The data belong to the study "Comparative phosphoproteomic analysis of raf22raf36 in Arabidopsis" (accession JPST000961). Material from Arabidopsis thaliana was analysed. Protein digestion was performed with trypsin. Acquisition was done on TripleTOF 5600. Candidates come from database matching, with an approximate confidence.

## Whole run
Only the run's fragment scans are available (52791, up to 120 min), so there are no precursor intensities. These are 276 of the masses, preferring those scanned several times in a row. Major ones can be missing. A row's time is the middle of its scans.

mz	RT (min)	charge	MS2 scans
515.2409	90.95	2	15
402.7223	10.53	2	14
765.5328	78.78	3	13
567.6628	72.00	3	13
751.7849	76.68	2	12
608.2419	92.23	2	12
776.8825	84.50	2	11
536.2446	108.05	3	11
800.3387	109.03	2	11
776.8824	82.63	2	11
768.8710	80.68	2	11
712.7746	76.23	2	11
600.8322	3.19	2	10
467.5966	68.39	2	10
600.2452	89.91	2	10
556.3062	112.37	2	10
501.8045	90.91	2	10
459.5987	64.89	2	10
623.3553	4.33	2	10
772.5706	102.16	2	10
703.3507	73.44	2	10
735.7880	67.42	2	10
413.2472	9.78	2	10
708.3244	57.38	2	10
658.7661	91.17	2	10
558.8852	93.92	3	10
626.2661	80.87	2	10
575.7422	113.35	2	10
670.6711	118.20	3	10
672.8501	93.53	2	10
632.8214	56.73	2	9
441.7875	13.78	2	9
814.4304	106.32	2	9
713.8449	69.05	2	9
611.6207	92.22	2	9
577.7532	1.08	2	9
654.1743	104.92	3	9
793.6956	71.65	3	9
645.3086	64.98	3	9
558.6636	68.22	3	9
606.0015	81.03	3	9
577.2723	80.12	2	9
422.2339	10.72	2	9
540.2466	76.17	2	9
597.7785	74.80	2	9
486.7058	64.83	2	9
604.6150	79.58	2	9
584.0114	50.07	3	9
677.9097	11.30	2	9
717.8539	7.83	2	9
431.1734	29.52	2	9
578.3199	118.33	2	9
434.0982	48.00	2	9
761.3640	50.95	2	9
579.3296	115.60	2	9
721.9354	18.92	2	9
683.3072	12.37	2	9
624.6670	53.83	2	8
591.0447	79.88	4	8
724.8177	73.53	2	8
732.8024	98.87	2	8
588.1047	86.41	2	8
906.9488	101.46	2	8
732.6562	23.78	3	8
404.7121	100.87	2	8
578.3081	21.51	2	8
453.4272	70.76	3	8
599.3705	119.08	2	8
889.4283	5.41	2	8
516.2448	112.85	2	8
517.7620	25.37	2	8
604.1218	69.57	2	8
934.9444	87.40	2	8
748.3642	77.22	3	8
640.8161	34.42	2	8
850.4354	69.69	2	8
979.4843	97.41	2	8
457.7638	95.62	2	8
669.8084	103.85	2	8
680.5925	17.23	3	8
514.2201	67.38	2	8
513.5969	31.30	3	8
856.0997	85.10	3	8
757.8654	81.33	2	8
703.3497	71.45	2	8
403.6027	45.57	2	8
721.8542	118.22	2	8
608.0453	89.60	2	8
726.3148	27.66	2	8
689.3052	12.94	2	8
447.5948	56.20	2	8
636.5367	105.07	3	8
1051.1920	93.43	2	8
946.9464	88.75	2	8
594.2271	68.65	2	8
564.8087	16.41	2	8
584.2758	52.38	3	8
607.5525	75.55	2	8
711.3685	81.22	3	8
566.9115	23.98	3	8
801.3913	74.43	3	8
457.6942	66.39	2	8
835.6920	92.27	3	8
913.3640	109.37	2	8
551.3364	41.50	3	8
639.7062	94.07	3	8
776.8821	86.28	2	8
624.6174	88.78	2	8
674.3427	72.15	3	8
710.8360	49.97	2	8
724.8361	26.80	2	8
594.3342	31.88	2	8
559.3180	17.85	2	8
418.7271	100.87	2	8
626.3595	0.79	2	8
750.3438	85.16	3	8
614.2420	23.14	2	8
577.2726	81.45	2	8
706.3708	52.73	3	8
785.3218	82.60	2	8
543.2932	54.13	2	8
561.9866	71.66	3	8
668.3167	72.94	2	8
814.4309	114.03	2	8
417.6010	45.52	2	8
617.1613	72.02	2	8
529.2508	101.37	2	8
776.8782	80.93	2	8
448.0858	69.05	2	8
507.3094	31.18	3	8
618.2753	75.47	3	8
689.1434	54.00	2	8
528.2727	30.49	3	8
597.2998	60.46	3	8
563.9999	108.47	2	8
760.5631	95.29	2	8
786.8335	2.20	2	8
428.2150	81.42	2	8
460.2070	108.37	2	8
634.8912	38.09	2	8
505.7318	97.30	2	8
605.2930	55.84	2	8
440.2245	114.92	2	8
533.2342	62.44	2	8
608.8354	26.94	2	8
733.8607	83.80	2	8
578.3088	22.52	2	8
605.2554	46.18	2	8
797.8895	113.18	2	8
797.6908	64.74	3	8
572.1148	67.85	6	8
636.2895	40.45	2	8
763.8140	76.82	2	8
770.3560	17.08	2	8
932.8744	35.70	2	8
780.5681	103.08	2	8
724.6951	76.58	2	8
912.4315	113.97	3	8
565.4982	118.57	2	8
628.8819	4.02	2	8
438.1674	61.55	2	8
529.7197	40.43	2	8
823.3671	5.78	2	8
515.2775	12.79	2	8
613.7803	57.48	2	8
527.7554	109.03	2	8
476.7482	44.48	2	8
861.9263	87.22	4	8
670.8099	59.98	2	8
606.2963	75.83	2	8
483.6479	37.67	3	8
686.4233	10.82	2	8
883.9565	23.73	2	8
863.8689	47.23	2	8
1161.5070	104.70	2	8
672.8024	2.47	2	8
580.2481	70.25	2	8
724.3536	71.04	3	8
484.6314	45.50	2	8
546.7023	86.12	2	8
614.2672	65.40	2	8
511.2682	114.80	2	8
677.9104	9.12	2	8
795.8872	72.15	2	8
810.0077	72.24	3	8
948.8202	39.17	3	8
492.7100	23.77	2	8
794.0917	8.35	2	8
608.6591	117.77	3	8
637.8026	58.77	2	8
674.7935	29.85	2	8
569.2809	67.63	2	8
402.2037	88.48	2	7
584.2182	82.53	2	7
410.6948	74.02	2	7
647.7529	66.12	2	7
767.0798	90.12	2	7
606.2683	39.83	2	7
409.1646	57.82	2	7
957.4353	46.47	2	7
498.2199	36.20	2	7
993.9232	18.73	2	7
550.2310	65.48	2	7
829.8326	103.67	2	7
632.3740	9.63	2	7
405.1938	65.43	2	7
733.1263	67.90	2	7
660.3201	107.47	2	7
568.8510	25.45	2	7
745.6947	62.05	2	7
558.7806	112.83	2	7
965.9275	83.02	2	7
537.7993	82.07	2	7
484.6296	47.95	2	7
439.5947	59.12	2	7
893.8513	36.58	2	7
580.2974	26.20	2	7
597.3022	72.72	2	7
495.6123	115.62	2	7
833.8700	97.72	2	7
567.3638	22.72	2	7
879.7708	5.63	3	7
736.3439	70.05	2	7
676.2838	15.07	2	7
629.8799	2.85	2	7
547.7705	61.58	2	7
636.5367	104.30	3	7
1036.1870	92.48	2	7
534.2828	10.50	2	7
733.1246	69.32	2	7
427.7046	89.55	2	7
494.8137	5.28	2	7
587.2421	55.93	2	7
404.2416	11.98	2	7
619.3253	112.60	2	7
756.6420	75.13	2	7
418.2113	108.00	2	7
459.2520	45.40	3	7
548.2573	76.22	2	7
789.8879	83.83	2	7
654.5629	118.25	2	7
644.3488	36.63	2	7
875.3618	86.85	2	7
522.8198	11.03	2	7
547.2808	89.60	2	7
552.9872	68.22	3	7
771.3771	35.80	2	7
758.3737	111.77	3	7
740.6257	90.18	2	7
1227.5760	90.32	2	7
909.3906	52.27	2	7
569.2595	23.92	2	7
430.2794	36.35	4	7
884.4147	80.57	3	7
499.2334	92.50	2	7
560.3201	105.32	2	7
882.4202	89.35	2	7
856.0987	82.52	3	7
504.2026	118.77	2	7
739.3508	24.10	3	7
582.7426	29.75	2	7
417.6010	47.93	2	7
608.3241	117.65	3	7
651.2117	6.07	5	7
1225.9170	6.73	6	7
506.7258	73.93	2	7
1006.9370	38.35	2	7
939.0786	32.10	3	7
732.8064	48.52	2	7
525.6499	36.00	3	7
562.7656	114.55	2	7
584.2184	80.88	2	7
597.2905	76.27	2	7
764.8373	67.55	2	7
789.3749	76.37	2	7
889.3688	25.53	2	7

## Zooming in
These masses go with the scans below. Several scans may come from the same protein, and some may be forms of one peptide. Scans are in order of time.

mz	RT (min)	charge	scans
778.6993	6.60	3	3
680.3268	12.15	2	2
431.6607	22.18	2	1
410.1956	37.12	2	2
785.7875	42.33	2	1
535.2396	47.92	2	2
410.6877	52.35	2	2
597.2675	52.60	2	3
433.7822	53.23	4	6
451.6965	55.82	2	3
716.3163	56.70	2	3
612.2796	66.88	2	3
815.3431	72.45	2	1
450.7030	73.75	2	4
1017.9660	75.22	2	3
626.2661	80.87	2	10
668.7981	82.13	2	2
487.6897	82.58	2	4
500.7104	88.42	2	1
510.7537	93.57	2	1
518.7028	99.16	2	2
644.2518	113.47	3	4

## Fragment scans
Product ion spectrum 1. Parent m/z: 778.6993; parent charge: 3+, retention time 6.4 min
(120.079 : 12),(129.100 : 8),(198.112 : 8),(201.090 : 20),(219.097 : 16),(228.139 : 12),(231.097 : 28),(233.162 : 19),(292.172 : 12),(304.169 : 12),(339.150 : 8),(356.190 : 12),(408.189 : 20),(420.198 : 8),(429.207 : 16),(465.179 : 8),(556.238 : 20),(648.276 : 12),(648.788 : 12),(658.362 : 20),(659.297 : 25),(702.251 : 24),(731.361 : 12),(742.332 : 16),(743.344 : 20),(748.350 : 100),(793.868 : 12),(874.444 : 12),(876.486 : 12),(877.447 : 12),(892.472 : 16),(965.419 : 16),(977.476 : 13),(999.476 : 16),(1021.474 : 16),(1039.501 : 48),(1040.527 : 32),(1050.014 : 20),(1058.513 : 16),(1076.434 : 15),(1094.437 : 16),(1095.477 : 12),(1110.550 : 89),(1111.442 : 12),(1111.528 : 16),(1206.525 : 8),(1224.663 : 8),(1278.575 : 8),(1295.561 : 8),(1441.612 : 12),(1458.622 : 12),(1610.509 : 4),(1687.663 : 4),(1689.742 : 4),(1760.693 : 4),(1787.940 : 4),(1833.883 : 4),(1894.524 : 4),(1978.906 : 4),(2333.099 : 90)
Assigned peaks:
mz,ion
120.079,imm. F
201.090,y2-H2O
219.097,y2
228.139,b2
231.097,internal-TE
356.190,b3
659.297,internal-PPSFTE
748.350,y7
793.868,b11 2+
999.476,b15-NH3 2+
1039.501,y9
1058.513,b16 2+
1094.437,b7-NH3
1110.550,y10
1111.442,b7
1206.525,b8-H2O
1295.561,b9
1441.612,b10-NH3
1458.622,b10
1978.906,y15
Possible peptides:
  QVQC(gsh)ISFIAYKPPSFTEA: about even
Source protein: Ribulose bisphosphate carboxylase small subunit 2B, chloroplastic (RBCS-2B, P10797) (or a close relative), if the peptide is right

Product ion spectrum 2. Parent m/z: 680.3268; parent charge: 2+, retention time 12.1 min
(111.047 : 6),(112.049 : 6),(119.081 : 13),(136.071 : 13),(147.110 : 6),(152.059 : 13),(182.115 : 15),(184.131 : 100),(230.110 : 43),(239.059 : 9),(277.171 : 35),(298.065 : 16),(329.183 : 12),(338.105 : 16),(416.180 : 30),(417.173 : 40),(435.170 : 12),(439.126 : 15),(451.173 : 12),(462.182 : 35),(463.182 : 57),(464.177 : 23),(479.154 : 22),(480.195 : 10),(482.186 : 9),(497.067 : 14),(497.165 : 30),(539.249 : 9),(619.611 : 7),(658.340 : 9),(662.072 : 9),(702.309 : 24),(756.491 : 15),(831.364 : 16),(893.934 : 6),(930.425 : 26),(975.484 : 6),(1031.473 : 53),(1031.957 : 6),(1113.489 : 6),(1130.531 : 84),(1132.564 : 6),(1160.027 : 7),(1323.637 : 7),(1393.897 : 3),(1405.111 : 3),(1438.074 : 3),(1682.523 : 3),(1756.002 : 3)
Assigned peaks:
mz,ion
147.110,y1
230.110,b2
329.183,b3
416.180,y6 2+
539.249,y4
658.340,b6
702.309,y5
831.364,y6
930.425,y7
1031.473,y8
1113.489,y9-NH3
1130.531,y9
Possible peptides:
  TQVTVEYYNDK: almost certain
Source protein: S-adenosylmethionine synthase 1 (SAM1, P23686)

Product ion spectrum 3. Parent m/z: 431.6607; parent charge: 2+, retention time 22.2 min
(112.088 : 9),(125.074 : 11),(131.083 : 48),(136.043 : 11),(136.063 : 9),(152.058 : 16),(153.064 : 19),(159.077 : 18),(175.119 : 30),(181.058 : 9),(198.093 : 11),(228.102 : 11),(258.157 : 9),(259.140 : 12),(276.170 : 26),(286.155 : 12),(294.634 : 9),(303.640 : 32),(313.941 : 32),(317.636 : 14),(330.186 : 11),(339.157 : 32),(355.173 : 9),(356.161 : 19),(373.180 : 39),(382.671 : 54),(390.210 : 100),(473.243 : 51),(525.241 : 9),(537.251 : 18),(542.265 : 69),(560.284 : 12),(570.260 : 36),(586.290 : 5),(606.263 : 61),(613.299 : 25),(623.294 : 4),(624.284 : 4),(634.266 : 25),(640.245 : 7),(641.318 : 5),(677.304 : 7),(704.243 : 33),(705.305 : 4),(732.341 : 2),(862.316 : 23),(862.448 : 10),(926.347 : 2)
Assigned peaks:
mz,ion
112.088,imm. R-NH3
131.083,a2
159.077,b2
175.119,y1
258.157,y2-H2O
259.140,y2-NH3
276.170,y2
303.640,y5-H3PO4 2+
339.157,y6-H3PO4 2+
373.180,y3-NH3
382.671,precursor-H3PO4 2+
390.210,y3
537.251,y4
606.263,y5-H3PO4
640.245,y5-CH4SO
677.304,y6-H3PO4
704.243,y5
862.316,precursor
Possible peptides:
  SAS(ph)M(ox)NTR: almost certain
Source protein: Eukaryotic translation initiation factor isoform 4G-1 (EIF(ISO)4G1, Q93ZT6)

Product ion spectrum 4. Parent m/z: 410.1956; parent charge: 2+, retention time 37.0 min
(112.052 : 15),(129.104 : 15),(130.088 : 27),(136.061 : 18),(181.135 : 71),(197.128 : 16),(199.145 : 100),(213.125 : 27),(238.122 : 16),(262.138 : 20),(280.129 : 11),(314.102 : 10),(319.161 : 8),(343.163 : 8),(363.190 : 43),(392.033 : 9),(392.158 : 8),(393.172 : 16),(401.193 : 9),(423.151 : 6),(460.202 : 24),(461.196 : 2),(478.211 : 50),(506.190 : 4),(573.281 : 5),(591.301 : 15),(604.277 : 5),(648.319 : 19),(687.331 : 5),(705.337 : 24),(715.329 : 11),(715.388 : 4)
Assigned peaks:
mz,ion
130.088,y1-NH3
262.138,y2
343.163,internal-GGID
363.190,y3
401.193,precursor-H2O 2+
460.202,y4-H2O
461.196,y4-NH3
478.211,y4
573.281,y5-H2O
591.301,y5
648.319,y6
687.331,y7-H2O
705.337,y7
Possible peptides:
  NGGIDTDK: almost certain
Source protein: Cysteine proteinase RD21A (RD21A, P43297)

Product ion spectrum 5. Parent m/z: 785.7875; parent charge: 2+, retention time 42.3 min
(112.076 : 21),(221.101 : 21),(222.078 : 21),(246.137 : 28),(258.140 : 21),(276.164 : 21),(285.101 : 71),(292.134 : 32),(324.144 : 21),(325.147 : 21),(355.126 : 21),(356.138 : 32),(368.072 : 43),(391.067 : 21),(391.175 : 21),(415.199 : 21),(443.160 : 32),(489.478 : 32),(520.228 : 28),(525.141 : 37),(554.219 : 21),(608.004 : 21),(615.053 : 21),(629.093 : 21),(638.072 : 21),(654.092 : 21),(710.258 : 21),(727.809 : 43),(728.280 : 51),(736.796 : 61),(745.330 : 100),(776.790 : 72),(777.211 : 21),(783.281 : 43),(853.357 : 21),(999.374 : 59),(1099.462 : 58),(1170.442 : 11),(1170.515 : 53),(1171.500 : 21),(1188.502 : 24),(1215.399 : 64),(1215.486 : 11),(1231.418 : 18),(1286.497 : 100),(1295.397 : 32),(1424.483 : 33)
Assigned peaks:
mz,ion
258.140,y2-H2O
285.101,b2
356.138,b3
391.175,y3
520.228,y4
728.280,b7-H3PO4
736.796,precursor-H3PO4 2+
745.330,y6
776.790,precursor-H2O 2+
999.374,y8
1188.502,y11-H3PO4
1286.497,y11
1424.483,b12
Possible peptides:
  M(ox)HASESS(ph)PQEDEK: more likely than not
  M(ox)HAS(ph)ESSPQEDEK: less likely
  M(ox)HASES(ph)SPQEDEK: less likely
The fragments leave the site open.
Source protein: Uncharacterized protein T2E22.20 (T2E22.20, Q9C7A7)

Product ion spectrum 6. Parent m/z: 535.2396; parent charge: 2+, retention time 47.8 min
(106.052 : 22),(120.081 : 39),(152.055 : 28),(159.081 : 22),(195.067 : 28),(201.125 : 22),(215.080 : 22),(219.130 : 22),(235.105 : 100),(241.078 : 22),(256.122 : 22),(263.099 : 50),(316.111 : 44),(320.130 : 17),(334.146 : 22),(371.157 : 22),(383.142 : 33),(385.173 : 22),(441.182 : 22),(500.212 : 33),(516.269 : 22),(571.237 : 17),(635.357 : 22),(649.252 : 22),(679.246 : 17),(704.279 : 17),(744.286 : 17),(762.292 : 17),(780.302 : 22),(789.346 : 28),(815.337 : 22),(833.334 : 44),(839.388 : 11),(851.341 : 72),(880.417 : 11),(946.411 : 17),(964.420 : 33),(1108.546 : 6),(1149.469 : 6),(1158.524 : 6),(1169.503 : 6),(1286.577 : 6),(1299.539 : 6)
Assigned peaks:
mz,ion
106.052,y1
120.081,imm. F
201.125,y2-H2O
219.130,y2
235.105,a2
263.099,b2
316.111,internal-GEE
320.130,b3
679.246,b6
762.292,b7-H2O
780.302,b7
833.334,b8-H2O
851.341,b8
946.411,b9-H2O
964.420,b9
Possible peptides:
  DFGEETTALS: almost certain
Source protein: Small ribosomal subunit protein eS12z (RPS12A, Q9S9P1)

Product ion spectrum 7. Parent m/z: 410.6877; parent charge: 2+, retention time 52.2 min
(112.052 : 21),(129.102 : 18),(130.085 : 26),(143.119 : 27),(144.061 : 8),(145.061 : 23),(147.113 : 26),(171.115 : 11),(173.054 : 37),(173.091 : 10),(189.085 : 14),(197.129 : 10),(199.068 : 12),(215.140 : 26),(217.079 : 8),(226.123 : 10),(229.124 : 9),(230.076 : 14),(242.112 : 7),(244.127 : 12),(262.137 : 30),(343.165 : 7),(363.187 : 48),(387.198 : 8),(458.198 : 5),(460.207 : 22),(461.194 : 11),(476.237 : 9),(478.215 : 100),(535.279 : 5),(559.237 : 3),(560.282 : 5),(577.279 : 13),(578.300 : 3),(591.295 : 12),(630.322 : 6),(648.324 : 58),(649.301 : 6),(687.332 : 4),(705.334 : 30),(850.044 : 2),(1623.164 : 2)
Compared with scan 4, this peptide measures about 0.98 Da heavier. The peaks in common include scan 4's y2, y3, y4, y5, y6 and y7.
Assigned peaks:
mz,ion
129.102,y1-H2O
130.085,y1-NH3
143.119,internal-GI-CO
145.061,a2
147.113,y1
171.115,internal-GI
173.054,b2
230.076,b3
244.127,y2-H2O
262.137,y2
343.165,b4
363.187,y3
460.207,y4-H2O
461.194,y4-NH3
478.215,y4
559.237,b6
591.295,y5
630.322,y6-H2O
648.324,y6
687.332,y7-H2O
705.334,y7
Possible peptides:
  N(deam)GGIDTDK: almost certain
Source protein: Cysteine proteinase RD21A (RD21A, P43297)

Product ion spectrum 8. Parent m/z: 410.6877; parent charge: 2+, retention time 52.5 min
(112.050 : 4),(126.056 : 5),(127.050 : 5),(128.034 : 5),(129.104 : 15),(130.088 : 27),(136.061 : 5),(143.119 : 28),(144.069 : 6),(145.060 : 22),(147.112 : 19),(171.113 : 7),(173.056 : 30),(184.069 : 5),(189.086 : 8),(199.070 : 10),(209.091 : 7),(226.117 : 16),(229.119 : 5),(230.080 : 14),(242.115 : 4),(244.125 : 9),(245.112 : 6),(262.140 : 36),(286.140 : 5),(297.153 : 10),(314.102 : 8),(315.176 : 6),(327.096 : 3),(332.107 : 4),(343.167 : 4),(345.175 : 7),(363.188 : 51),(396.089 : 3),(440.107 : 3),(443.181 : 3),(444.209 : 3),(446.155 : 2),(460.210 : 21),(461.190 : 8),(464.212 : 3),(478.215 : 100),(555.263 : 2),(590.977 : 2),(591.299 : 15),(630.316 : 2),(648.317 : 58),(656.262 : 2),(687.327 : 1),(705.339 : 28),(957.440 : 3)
The same precursor as scan 7 and at about the same time. The peaks in common include that scan's b4, y1, y2, y3, y4, y5, y6 and y7.
Assigned peaks:
mz,ion
129.104,y1-H2O
130.088,y1-NH3
143.119,internal-GI-CO
145.060,a2
147.112,y1
171.113,internal-GI
173.056,b2
229.119,internal-ID
230.080,b3
244.125,y2-H2O
245.112,y2-NH3
262.140,y2
286.140,internal-GID
332.107,internal-DTD
343.167,b4
345.175,y3-H2O
363.188,y3
460.210,y4-H2O
461.190,y4-NH3
478.215,y4
591.299,y5
630.316,y6-H2O
648.317,y6
656.262,b7-H2O
687.327,y7-H2O
705.339,y7
Possible peptides:
  N(deam)GGIDTDK: almost certain
Source protein: Cysteine proteinase RD21A (RD21A, P43297)

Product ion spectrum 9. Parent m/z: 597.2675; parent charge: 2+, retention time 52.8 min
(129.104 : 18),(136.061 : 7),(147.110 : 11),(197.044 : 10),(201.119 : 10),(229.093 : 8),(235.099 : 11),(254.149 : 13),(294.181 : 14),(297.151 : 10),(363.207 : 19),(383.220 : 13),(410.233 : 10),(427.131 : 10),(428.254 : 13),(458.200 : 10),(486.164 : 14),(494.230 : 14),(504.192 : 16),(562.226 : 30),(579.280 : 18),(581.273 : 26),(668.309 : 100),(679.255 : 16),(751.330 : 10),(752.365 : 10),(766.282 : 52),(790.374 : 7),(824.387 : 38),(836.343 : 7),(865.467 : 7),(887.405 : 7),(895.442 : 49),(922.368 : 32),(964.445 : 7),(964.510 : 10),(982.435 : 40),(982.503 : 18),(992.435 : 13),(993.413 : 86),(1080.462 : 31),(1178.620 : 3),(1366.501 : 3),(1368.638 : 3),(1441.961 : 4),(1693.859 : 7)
Assigned peaks:
mz,ion
129.104,y1-H2O
147.110,y1
254.149,b3-H2O
294.181,y2
363.207,y3-H3PO4
410.233,b5-H2O
428.254,b5
581.273,y5-H3PO4
668.309,y6-H3PO4
679.255,y5
766.282,y6
824.387,y8-H3PO4
895.442,y9-H3PO4
922.368,y8
993.413,y9
1080.462,y10
Possible peptides:
  ISAGVSSMS(ph)FK: highly likely
  ISAGVSS(ph)MSFK: less likely
The fragments leave the site open.
Source protein: TOM1-like protein 1 (TOL1, Q9LFL3)

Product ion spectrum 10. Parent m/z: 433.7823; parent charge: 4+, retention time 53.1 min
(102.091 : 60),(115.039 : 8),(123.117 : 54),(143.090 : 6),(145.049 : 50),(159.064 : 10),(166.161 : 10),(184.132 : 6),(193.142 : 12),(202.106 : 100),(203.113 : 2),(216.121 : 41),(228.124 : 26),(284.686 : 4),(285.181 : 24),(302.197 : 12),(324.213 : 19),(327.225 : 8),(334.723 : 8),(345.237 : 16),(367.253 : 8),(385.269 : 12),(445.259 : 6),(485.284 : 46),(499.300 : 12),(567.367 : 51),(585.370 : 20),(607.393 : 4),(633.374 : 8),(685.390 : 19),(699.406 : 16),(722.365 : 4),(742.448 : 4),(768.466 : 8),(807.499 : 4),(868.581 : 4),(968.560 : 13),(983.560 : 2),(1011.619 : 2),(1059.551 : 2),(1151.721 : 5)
Assigned peaks:
mz,ion
284.686,b6 2+
327.225,y8 3+
385.269,y6 2+
Possible peptides:
  IAVARGGQPLRVLLIR: about even
Source protein: Phosphatidylinositol 4-kinase alpha 1 (PI4KA1, Q9SXA1), if the peptide is right

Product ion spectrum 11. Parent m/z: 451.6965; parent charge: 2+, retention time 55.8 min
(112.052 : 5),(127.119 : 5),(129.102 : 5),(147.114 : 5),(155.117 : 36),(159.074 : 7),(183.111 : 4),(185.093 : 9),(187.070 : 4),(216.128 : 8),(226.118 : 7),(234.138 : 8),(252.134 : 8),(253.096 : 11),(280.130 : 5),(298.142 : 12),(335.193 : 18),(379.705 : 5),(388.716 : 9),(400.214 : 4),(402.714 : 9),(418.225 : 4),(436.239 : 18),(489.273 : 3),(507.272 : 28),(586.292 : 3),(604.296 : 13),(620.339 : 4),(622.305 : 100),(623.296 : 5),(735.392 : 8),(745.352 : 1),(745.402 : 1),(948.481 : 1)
Assigned peaks:
mz,ion
129.102,y1-H2O
147.114,y1
183.111,b2-H3PO4
187.070,internal-DA
253.096,a2
298.142,b3-H3PO4
335.193,y3
402.714,precursor-H3PO4 2+
418.225,y4-H2O
436.239,y4
489.273,y5-H2O
507.272,y5
604.296,y6-H2O
622.305,y6
735.392,y7
Possible peptides:
  S(ph)IDATTSK: almost certain
Source protein: Protein WVD2-like 4 (WDL4, Q9SJ62)

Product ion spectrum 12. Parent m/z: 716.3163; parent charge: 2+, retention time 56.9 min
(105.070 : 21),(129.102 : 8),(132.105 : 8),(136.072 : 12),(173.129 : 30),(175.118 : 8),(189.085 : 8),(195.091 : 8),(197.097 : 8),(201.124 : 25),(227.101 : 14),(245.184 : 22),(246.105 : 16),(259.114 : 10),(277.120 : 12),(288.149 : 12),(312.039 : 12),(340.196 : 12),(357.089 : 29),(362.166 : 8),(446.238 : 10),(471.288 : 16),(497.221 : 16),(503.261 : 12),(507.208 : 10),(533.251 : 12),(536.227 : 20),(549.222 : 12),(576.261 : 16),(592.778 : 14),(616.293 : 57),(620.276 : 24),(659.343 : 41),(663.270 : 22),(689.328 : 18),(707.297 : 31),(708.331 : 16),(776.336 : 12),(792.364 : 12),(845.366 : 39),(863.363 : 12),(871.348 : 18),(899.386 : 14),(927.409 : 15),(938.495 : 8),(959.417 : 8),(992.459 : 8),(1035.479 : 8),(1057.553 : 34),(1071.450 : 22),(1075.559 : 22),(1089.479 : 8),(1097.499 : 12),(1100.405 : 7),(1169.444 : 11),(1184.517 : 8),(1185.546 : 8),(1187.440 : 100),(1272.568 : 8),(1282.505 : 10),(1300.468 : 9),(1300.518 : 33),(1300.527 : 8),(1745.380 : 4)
Assigned peaks:
mz,ion
173.129,a2
201.124,b2
245.184,y2
471.288,y4
533.251,b6
620.276,y5-H2O
707.297,precursor-H2O 2+
776.336,b9-H2O
863.363,b10-H3PO4
899.386,y8
1089.479,b12-H3PO4
1169.444,b12-H2O
1187.440,b12
1282.505,b13-H2O
1300.527,b13
Possible peptides:
  TVSGTSSSSS(ph)PELI: about even
  TVSGTSSSS(ph)SPELI: less likely
  TVSGTSSS(ph)SSPELI: less likely
The fragments leave the site open.
Source protein: Protein phosphatase inhibitor 2 (I-2, Q9LTK0)

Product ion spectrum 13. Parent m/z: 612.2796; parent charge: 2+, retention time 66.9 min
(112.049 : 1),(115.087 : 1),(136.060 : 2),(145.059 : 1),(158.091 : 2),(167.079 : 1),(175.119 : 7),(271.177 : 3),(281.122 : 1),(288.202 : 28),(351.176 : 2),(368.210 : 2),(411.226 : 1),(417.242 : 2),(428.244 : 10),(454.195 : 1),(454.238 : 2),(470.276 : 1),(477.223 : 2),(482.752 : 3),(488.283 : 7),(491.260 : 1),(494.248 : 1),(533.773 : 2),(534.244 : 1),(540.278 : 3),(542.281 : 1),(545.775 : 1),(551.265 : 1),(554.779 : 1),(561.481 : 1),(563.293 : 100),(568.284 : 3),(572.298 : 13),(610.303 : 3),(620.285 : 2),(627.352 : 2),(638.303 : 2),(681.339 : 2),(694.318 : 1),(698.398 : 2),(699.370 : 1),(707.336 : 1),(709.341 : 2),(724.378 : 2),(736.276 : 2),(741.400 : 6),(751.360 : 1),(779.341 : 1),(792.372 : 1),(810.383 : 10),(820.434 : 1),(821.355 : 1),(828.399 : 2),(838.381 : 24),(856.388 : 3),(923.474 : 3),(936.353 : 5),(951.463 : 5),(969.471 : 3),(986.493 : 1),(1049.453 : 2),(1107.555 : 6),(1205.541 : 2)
Assigned peaks:
mz,ion
145.059,b2
158.091,y1-NH3
175.119,y1
271.177,y2-NH3
288.202,y2
417.242,y3
428.244,y7 2+
470.276,y4-H2O
488.283,y4
491.260,y9-H3PO4 2+
563.293,precursor-H3PO4 2+
568.284,internal-PNRAE
627.352,y5-NH3
638.303,b7-H3PO4
709.341,b8-H3PO4
736.276,b7
741.400,y6-NH3
838.381,b9-H3PO4
936.353,b9
951.463,b10-H3PO4
1049.453,b10
Possible peptides:
  SGGS(ph)PNRAELR: almost certain
Source protein: BSD domain-containing protein (At1g03350, A0A178W020)

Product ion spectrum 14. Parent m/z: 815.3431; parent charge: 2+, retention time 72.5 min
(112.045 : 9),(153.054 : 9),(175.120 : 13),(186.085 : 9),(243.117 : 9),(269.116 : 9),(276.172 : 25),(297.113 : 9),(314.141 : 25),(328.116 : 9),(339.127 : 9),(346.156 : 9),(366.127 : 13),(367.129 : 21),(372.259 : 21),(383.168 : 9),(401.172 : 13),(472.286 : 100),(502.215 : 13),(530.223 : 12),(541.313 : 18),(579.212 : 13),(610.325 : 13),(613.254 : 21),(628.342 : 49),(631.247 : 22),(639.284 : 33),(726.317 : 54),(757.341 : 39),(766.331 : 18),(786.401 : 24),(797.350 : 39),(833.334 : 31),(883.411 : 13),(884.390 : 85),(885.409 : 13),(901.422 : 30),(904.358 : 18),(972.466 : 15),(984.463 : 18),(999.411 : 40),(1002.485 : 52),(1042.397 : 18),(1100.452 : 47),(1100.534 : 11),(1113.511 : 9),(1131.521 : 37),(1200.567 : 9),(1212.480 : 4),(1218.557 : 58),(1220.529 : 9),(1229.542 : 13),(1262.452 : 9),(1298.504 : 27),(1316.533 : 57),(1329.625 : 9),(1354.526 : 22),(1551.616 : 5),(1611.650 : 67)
Assigned peaks:
mz,ion
175.120,y1
186.085,b2
276.172,y2
297.113,b3-NH3
314.141,b3
383.168,b4-H2O
401.172,b4
472.286,y4
530.223,b5
541.313,y5-H3PO4
613.254,b6-H2O
628.342,y6-H3PO4
639.284,y5
726.317,y6
786.401,y8-H3PO4
797.350,y7
833.334,b8
884.390,y8
901.422,y9-H3PO4
904.358,b9
999.411,y9
1002.485,y10-H3PO4
1100.452,y10
1131.521,y11-H3PO4
1212.480,y11-NH3
1218.557,y12-H3PO4
1298.504,y12-H2O
1316.533,y12
1354.526,b13
Possible peptides:
  ANQSETDSASS(ph)PVTR: almost certain
Source protein: Serine aminopeptidase S33 domain-containing protein (At3g23540, A0A5S9XFC1)

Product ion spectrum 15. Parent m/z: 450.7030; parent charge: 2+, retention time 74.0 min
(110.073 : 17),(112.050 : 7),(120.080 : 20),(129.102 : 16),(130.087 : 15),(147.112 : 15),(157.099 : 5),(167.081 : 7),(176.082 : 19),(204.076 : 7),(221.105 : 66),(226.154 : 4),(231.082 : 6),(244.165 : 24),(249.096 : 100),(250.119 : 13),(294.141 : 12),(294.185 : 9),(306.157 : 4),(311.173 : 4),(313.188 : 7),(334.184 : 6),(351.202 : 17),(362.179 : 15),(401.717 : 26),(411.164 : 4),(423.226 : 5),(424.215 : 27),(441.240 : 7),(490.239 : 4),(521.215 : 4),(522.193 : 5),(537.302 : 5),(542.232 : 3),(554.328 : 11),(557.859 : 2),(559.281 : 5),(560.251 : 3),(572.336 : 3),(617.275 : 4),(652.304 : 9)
Assigned peaks:
mz,ion
110.073,imm. H
129.102,y1-H2O
130.087,y1-NH3
147.112,y1
221.105,a2
226.154,y2-H2O
244.165,y2
249.096,b2
313.188,y3-H3PO4
334.184,a3
362.179,b3
401.717,precursor-H3PO4 2+
411.164,y3
441.240,y4-H3PO4
490.239,b4
521.215,y4-H2O
522.193,y4-NH3
554.328,y5-H3PO4
652.304,y5
Possible peptides:
  (pyro)-QHLQS(ph)PK: almost certain
Source protein: Uncharacterized protein T2E22.20 (T2E22.20, Q9C7A7)

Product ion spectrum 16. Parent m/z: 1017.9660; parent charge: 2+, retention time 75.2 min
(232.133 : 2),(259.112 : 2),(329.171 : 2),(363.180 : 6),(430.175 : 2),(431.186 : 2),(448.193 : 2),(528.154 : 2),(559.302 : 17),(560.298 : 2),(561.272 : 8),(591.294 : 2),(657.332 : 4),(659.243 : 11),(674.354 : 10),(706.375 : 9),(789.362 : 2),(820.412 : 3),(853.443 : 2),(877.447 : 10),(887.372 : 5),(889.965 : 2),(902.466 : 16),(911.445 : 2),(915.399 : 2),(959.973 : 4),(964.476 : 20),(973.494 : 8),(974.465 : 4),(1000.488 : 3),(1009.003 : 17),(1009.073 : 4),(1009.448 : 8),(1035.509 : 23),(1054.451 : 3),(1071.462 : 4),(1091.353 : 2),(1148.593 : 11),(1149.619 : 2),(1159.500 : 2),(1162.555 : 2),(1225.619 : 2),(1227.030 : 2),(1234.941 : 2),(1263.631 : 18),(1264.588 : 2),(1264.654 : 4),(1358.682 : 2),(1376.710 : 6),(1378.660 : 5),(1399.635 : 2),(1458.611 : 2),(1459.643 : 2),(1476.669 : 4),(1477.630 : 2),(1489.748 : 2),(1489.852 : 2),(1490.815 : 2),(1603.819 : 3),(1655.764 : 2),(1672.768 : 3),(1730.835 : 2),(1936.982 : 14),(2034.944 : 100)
Assigned peaks:
mz,ion
363.180,y3
528.154,b4-H2O
559.302,y5
561.272,b5-H3PO4
659.243,b5
674.354,b6-H3PO4
706.375,y6
789.362,b7-H3PO4
820.412,y7
877.447,y8
887.372,b7
902.466,b8-H3PO4
964.476,y9
973.494,b9-H3PO4
1009.448,precursor-NH3 2+
1035.509,y10
1054.451,b9-NH3
1071.462,b9
1148.593,y11
1263.631,y12
1358.682,y13-H2O
1376.710,y13
1378.660,b13-H3PO4
1458.611,b13-H2O
1476.669,b13
1603.819,y15
1655.764,b15-NH3
1672.768,b15
2034.944,precursor
Possible peptides:
  S(ph)YTNLLDLASGNFPVMGR: more likely than not
  SYT(ph)NLLDLASGNFPVMGR: less likely
The fragments leave the site open.
Source protein: Probable alpha,alpha-trehalose-phosphate synthase [UDP-forming] 7 (TPS7, Q9LMI0)

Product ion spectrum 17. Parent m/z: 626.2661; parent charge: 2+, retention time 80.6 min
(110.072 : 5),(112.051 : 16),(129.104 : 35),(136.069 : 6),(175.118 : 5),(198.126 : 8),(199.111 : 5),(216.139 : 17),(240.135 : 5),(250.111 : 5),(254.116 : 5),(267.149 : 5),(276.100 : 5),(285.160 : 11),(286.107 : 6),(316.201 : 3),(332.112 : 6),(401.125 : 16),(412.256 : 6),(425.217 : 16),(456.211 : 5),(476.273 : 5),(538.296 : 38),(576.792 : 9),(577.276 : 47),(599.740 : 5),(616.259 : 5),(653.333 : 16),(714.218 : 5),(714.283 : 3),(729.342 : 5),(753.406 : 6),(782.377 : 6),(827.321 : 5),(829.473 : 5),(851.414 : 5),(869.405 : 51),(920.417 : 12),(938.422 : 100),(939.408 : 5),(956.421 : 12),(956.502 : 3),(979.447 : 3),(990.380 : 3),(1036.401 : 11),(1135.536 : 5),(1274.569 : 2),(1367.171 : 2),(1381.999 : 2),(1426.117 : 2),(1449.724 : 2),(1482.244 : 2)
Assigned peaks:
mz,ion
175.118,y1
198.126,b2-H2O
199.111,b2-NH3
285.160,b3-H3PO4
332.112,internal-SED
425.217,y3
538.296,y4
577.276,precursor-H3PO4 2+
616.259,b6-H3PO4
653.333,y5
729.342,b7-H3PO4
782.377,y6
827.321,b7
869.405,y7
938.422,y8-H3PO4
979.447,b9-H3PO4
990.380,b8
1036.401,y8
Possible peptides:
  SKS(ph)SEDIYSR: highly likely
  S(ph)KSSEDIYSR: less likely
The fragments leave the site open.
Source protein: ADP-ribosylation factor GTPase-activating protein AGD7 (AGD7, O80925)

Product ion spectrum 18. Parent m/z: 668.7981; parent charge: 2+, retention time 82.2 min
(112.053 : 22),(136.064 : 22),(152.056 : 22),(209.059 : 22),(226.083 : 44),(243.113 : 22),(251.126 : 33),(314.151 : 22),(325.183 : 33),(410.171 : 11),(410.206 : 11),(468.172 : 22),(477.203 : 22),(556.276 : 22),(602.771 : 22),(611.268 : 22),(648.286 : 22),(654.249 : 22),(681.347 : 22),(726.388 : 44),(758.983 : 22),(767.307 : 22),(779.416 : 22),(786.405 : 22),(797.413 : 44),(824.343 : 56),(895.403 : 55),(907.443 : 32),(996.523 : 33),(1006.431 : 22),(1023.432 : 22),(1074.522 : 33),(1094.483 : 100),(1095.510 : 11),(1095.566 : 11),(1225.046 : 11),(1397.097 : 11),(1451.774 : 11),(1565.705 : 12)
Assigned peaks:
mz,ion
226.083,b2-NH3
243.113,b2
314.151,b3
556.276,y6-H3PO4
602.771,y12-H2O 2+
654.249,y6
726.388,y8-H3PO4
797.413,y9-H3PO4
824.343,y8
895.403,y9
996.523,y11-H3PO4
1006.431,y10-NH3
1023.432,y10
1094.483,y11
Possible peptides:
  NQAQAGLGEGS(ph)PK: highly likely
Source protein: Serine/threonine-protein kinase PRP4 homolog (PRP4KA, Q8RWN3)

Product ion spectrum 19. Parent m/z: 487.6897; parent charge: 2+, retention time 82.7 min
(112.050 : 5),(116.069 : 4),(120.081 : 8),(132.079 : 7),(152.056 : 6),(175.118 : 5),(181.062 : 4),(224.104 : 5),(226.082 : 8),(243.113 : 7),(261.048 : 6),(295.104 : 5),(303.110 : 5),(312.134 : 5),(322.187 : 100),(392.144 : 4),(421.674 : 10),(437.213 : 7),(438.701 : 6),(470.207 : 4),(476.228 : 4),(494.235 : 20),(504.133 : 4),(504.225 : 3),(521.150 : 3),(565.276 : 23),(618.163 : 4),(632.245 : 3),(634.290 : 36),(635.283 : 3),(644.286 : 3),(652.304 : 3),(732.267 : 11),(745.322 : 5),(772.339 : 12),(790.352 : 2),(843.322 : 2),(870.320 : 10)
Assigned peaks:
mz,ion
120.081,imm. F
175.118,y1
226.082,b2-NH3
243.113,b2
312.134,b3-H3PO4
322.187,y2
437.213,y3
438.701,precursor-H3PO4 2+
476.228,y4-H2O
494.235,y4
565.276,y5
634.290,y6-H3PO4
732.267,y6
Possible peptides:
  NQS(ph)AGDFR: almost certain
Source protein: ADP-ribosylation factor GTPase-activating protein AGD7 (AGD7, O80925)

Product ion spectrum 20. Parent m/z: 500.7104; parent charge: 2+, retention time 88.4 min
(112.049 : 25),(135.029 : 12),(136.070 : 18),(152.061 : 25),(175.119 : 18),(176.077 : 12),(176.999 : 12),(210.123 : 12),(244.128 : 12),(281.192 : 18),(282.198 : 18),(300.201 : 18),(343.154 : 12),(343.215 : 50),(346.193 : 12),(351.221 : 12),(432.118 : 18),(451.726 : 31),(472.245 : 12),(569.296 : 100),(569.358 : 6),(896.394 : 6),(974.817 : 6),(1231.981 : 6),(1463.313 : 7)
Assigned peaks:
mz,ion
175.119,y1
343.215,y3
432.118,b3
451.726,precursor-H3PO4 2+
472.245,y4
569.296,y5
Possible peptides:
  S(ph)YTPEPAR: about even
  SYT(ph)PEPAR: less likely
  SY(ph)TPEPAR: less likely
The fragments leave the site open.
Source protein: Serine/arginine-rich SC35-like splicing factor SCL33 (SCL33, Q9SEU4)

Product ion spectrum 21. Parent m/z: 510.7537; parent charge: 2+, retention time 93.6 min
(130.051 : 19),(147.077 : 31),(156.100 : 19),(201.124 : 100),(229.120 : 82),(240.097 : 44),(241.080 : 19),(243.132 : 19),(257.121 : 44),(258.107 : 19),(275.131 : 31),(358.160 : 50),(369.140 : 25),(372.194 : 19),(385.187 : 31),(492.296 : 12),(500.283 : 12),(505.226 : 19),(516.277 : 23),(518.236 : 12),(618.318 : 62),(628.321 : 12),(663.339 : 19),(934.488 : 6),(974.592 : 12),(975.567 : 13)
Assigned peaks:
mz,ion
130.051,y1-NH3
147.077,y1
201.124,a2
229.120,b2
243.132,internal-LE
258.107,y2-NH3
275.131,y2
358.160,b3
505.226,b4
516.277,y4
618.318,b5
663.339,y5
Possible peptides:
  DLEFLQQQ: almost certain
Source protein: Photosystem I assembly factor PSA3, chloroplastic (PSA3, Q9M3C6)

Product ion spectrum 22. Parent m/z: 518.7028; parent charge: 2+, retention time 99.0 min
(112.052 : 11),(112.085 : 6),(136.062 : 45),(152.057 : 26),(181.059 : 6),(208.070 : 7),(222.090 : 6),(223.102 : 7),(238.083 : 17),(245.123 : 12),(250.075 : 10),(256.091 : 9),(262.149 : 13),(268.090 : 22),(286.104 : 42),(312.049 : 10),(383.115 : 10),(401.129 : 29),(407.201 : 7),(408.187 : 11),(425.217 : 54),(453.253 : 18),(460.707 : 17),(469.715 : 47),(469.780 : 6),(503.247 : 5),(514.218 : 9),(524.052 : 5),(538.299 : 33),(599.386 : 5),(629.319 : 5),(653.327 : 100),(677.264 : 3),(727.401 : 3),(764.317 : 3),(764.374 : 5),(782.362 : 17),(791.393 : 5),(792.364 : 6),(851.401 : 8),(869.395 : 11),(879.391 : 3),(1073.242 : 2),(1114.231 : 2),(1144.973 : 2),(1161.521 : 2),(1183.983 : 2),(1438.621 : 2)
Compared with scan 17, the neutral mass is about 215.13 Da lighter. Shared peaks include scan 17's y3, y4, y5, y6 and y7.
Assigned peaks:
mz,ion
112.085,imm. R-NH3
245.123,y2-NH3
262.149,y2
286.104,b3-H3PO4
401.129,b4-H3PO4
407.201,y3-H2O
408.187,y3-NH3
425.217,y3
469.715,precursor-H3PO4 2+
514.218,b5-H3PO4
538.299,y4
653.327,y5
677.264,b6-H3PO4
764.317,b7-H3PO4
782.362,y6
851.401,y7-H2O
869.395,y7
Possible peptides:
  S(ph)SEDIYSR: highly likely
  SS(ph)EDIYSR: less likely
The fragments leave the site open.
Source protein: ADP-ribosylation factor GTPase-activating protein AGD7 (AGD7, O80925)

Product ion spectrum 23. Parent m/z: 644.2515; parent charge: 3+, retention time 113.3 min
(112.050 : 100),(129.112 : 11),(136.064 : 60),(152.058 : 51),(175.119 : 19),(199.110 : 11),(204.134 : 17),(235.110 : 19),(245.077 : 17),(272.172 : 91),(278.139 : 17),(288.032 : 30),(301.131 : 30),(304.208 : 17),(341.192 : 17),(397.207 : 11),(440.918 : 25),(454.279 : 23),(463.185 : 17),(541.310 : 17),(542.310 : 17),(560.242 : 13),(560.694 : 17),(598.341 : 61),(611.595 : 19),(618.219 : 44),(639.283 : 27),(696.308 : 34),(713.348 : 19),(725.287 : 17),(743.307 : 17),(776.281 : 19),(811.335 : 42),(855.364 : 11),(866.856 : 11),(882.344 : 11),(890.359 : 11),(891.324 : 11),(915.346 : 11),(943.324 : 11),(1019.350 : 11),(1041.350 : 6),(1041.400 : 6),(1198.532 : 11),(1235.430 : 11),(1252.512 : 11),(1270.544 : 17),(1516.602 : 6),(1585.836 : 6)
Assigned peaks:
mz,ion
129.112,imm. R
175.119,y1
199.110,b2
272.172,y2
301.131,internal-YH
341.192,y3-H3PO4
454.279,y4-H3PO4
541.310,y5-H3PO4
598.341,y6-H3PO4
611.595,precursor-H3PO4 3+
618.219,b10 2+
639.283,y5
696.308,y6
713.348,y7-H3PO4
743.307,b6
776.281,y13-H2O 2+
811.335,y7
890.359,b7
915.346,y15 2+
1041.400,y9
1235.430,b10
Possible peptides:
  TPYHPM(ox)M(ox)DDDGSLS(ph)PR: almost certain
Source protein: Protein phosphatase inhibitor 2 (I-2, Q9LTK0)

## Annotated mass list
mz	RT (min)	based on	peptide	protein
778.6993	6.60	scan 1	QVQC(gsh)ISFIAYKPPSFTEA (only a guess)	RBCS-2B (or a close relative), if the peptide is right
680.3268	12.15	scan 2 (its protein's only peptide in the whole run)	TQVTVEYYNDK	SAM1 (rests on one peptide)
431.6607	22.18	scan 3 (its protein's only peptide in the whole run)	SAS(ph)M(ox)NTR	EIF(ISO)4G1 (rests on one peptide)
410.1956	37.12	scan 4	NGGIDTDK	RD21A
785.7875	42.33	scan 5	M(ox)HASESS(ph)PQEDEK (site uncertain)	T2E22.20
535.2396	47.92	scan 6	DFGEETTALS	RPS12A
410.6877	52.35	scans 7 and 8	N(deam)GGIDTDK	RD21A
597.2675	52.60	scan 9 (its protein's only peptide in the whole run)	ISAGVSSMS(ph)FK (site uncertain)	TOL1 (rests on one peptide)
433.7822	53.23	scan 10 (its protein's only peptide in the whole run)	IAVARGGQPLRVLLIR (uncertain)	PI4KA1, if the peptide is right (rests on one peptide)
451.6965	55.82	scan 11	S(ph)IDATTSK	WDL4
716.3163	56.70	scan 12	TVSGTSSSSS(ph)PELI (site uncertain)	I-2
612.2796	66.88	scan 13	SGGS(ph)PNRAELR	BSD domain-containing protein (A0A178W020)
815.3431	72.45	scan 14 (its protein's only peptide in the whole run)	ANQSETDSASS(ph)PVTR	Serine aminopeptidase S33 domain-containing protein (A0A5S9XFC1) (rests on one peptide)
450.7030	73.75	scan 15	(pyro)-QHLQS(ph)PK	T2E22.20
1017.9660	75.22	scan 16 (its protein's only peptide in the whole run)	S(ph)YTNLLDLASGNFPVMGR (site uncertain)	TPS7 (rests on one peptide)
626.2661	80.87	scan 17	SKS(ph)SEDIYSR (site uncertain)	AGD7
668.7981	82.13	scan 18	NQAQAGLGEGS(ph)PK	PRP4KA
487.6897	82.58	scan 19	NQS(ph)AGDFR	AGD7
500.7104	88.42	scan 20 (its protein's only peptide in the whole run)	S(ph)YTPEPAR (site uncertain)	SCL33 (rests on one peptide)
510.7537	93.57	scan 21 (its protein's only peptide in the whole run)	DLEFLQQQ	PSA3 (rests on one peptide)
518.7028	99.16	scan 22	S(ph)SEDIYSR (site uncertain)	AGD7
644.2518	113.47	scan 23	TPYHPM(ox)M(ox)DDDGSLS(ph)PR	I-2

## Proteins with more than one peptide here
- Scans 5 and 15: 2 peptides of Uncharacterized protein T2E22.20 (T2E22.20, Q9C7A7). These scans cover residues 192-204 and 219-225 of its 297 residues.
- Scans 12 and 23: 2 peptides of Protein phosphatase inhibitor 2 (I-2, Q9LTK0). These scans cover residues 34-49 and 178-191 of its 191 residues.
- Scans 17, 19 and 22: 3 peptides of ADP-ribosylation factor GTPase-activating protein AGD7 (AGD7, O80925). These scans cover residues 171-178 and 189-198 of its 456 residues.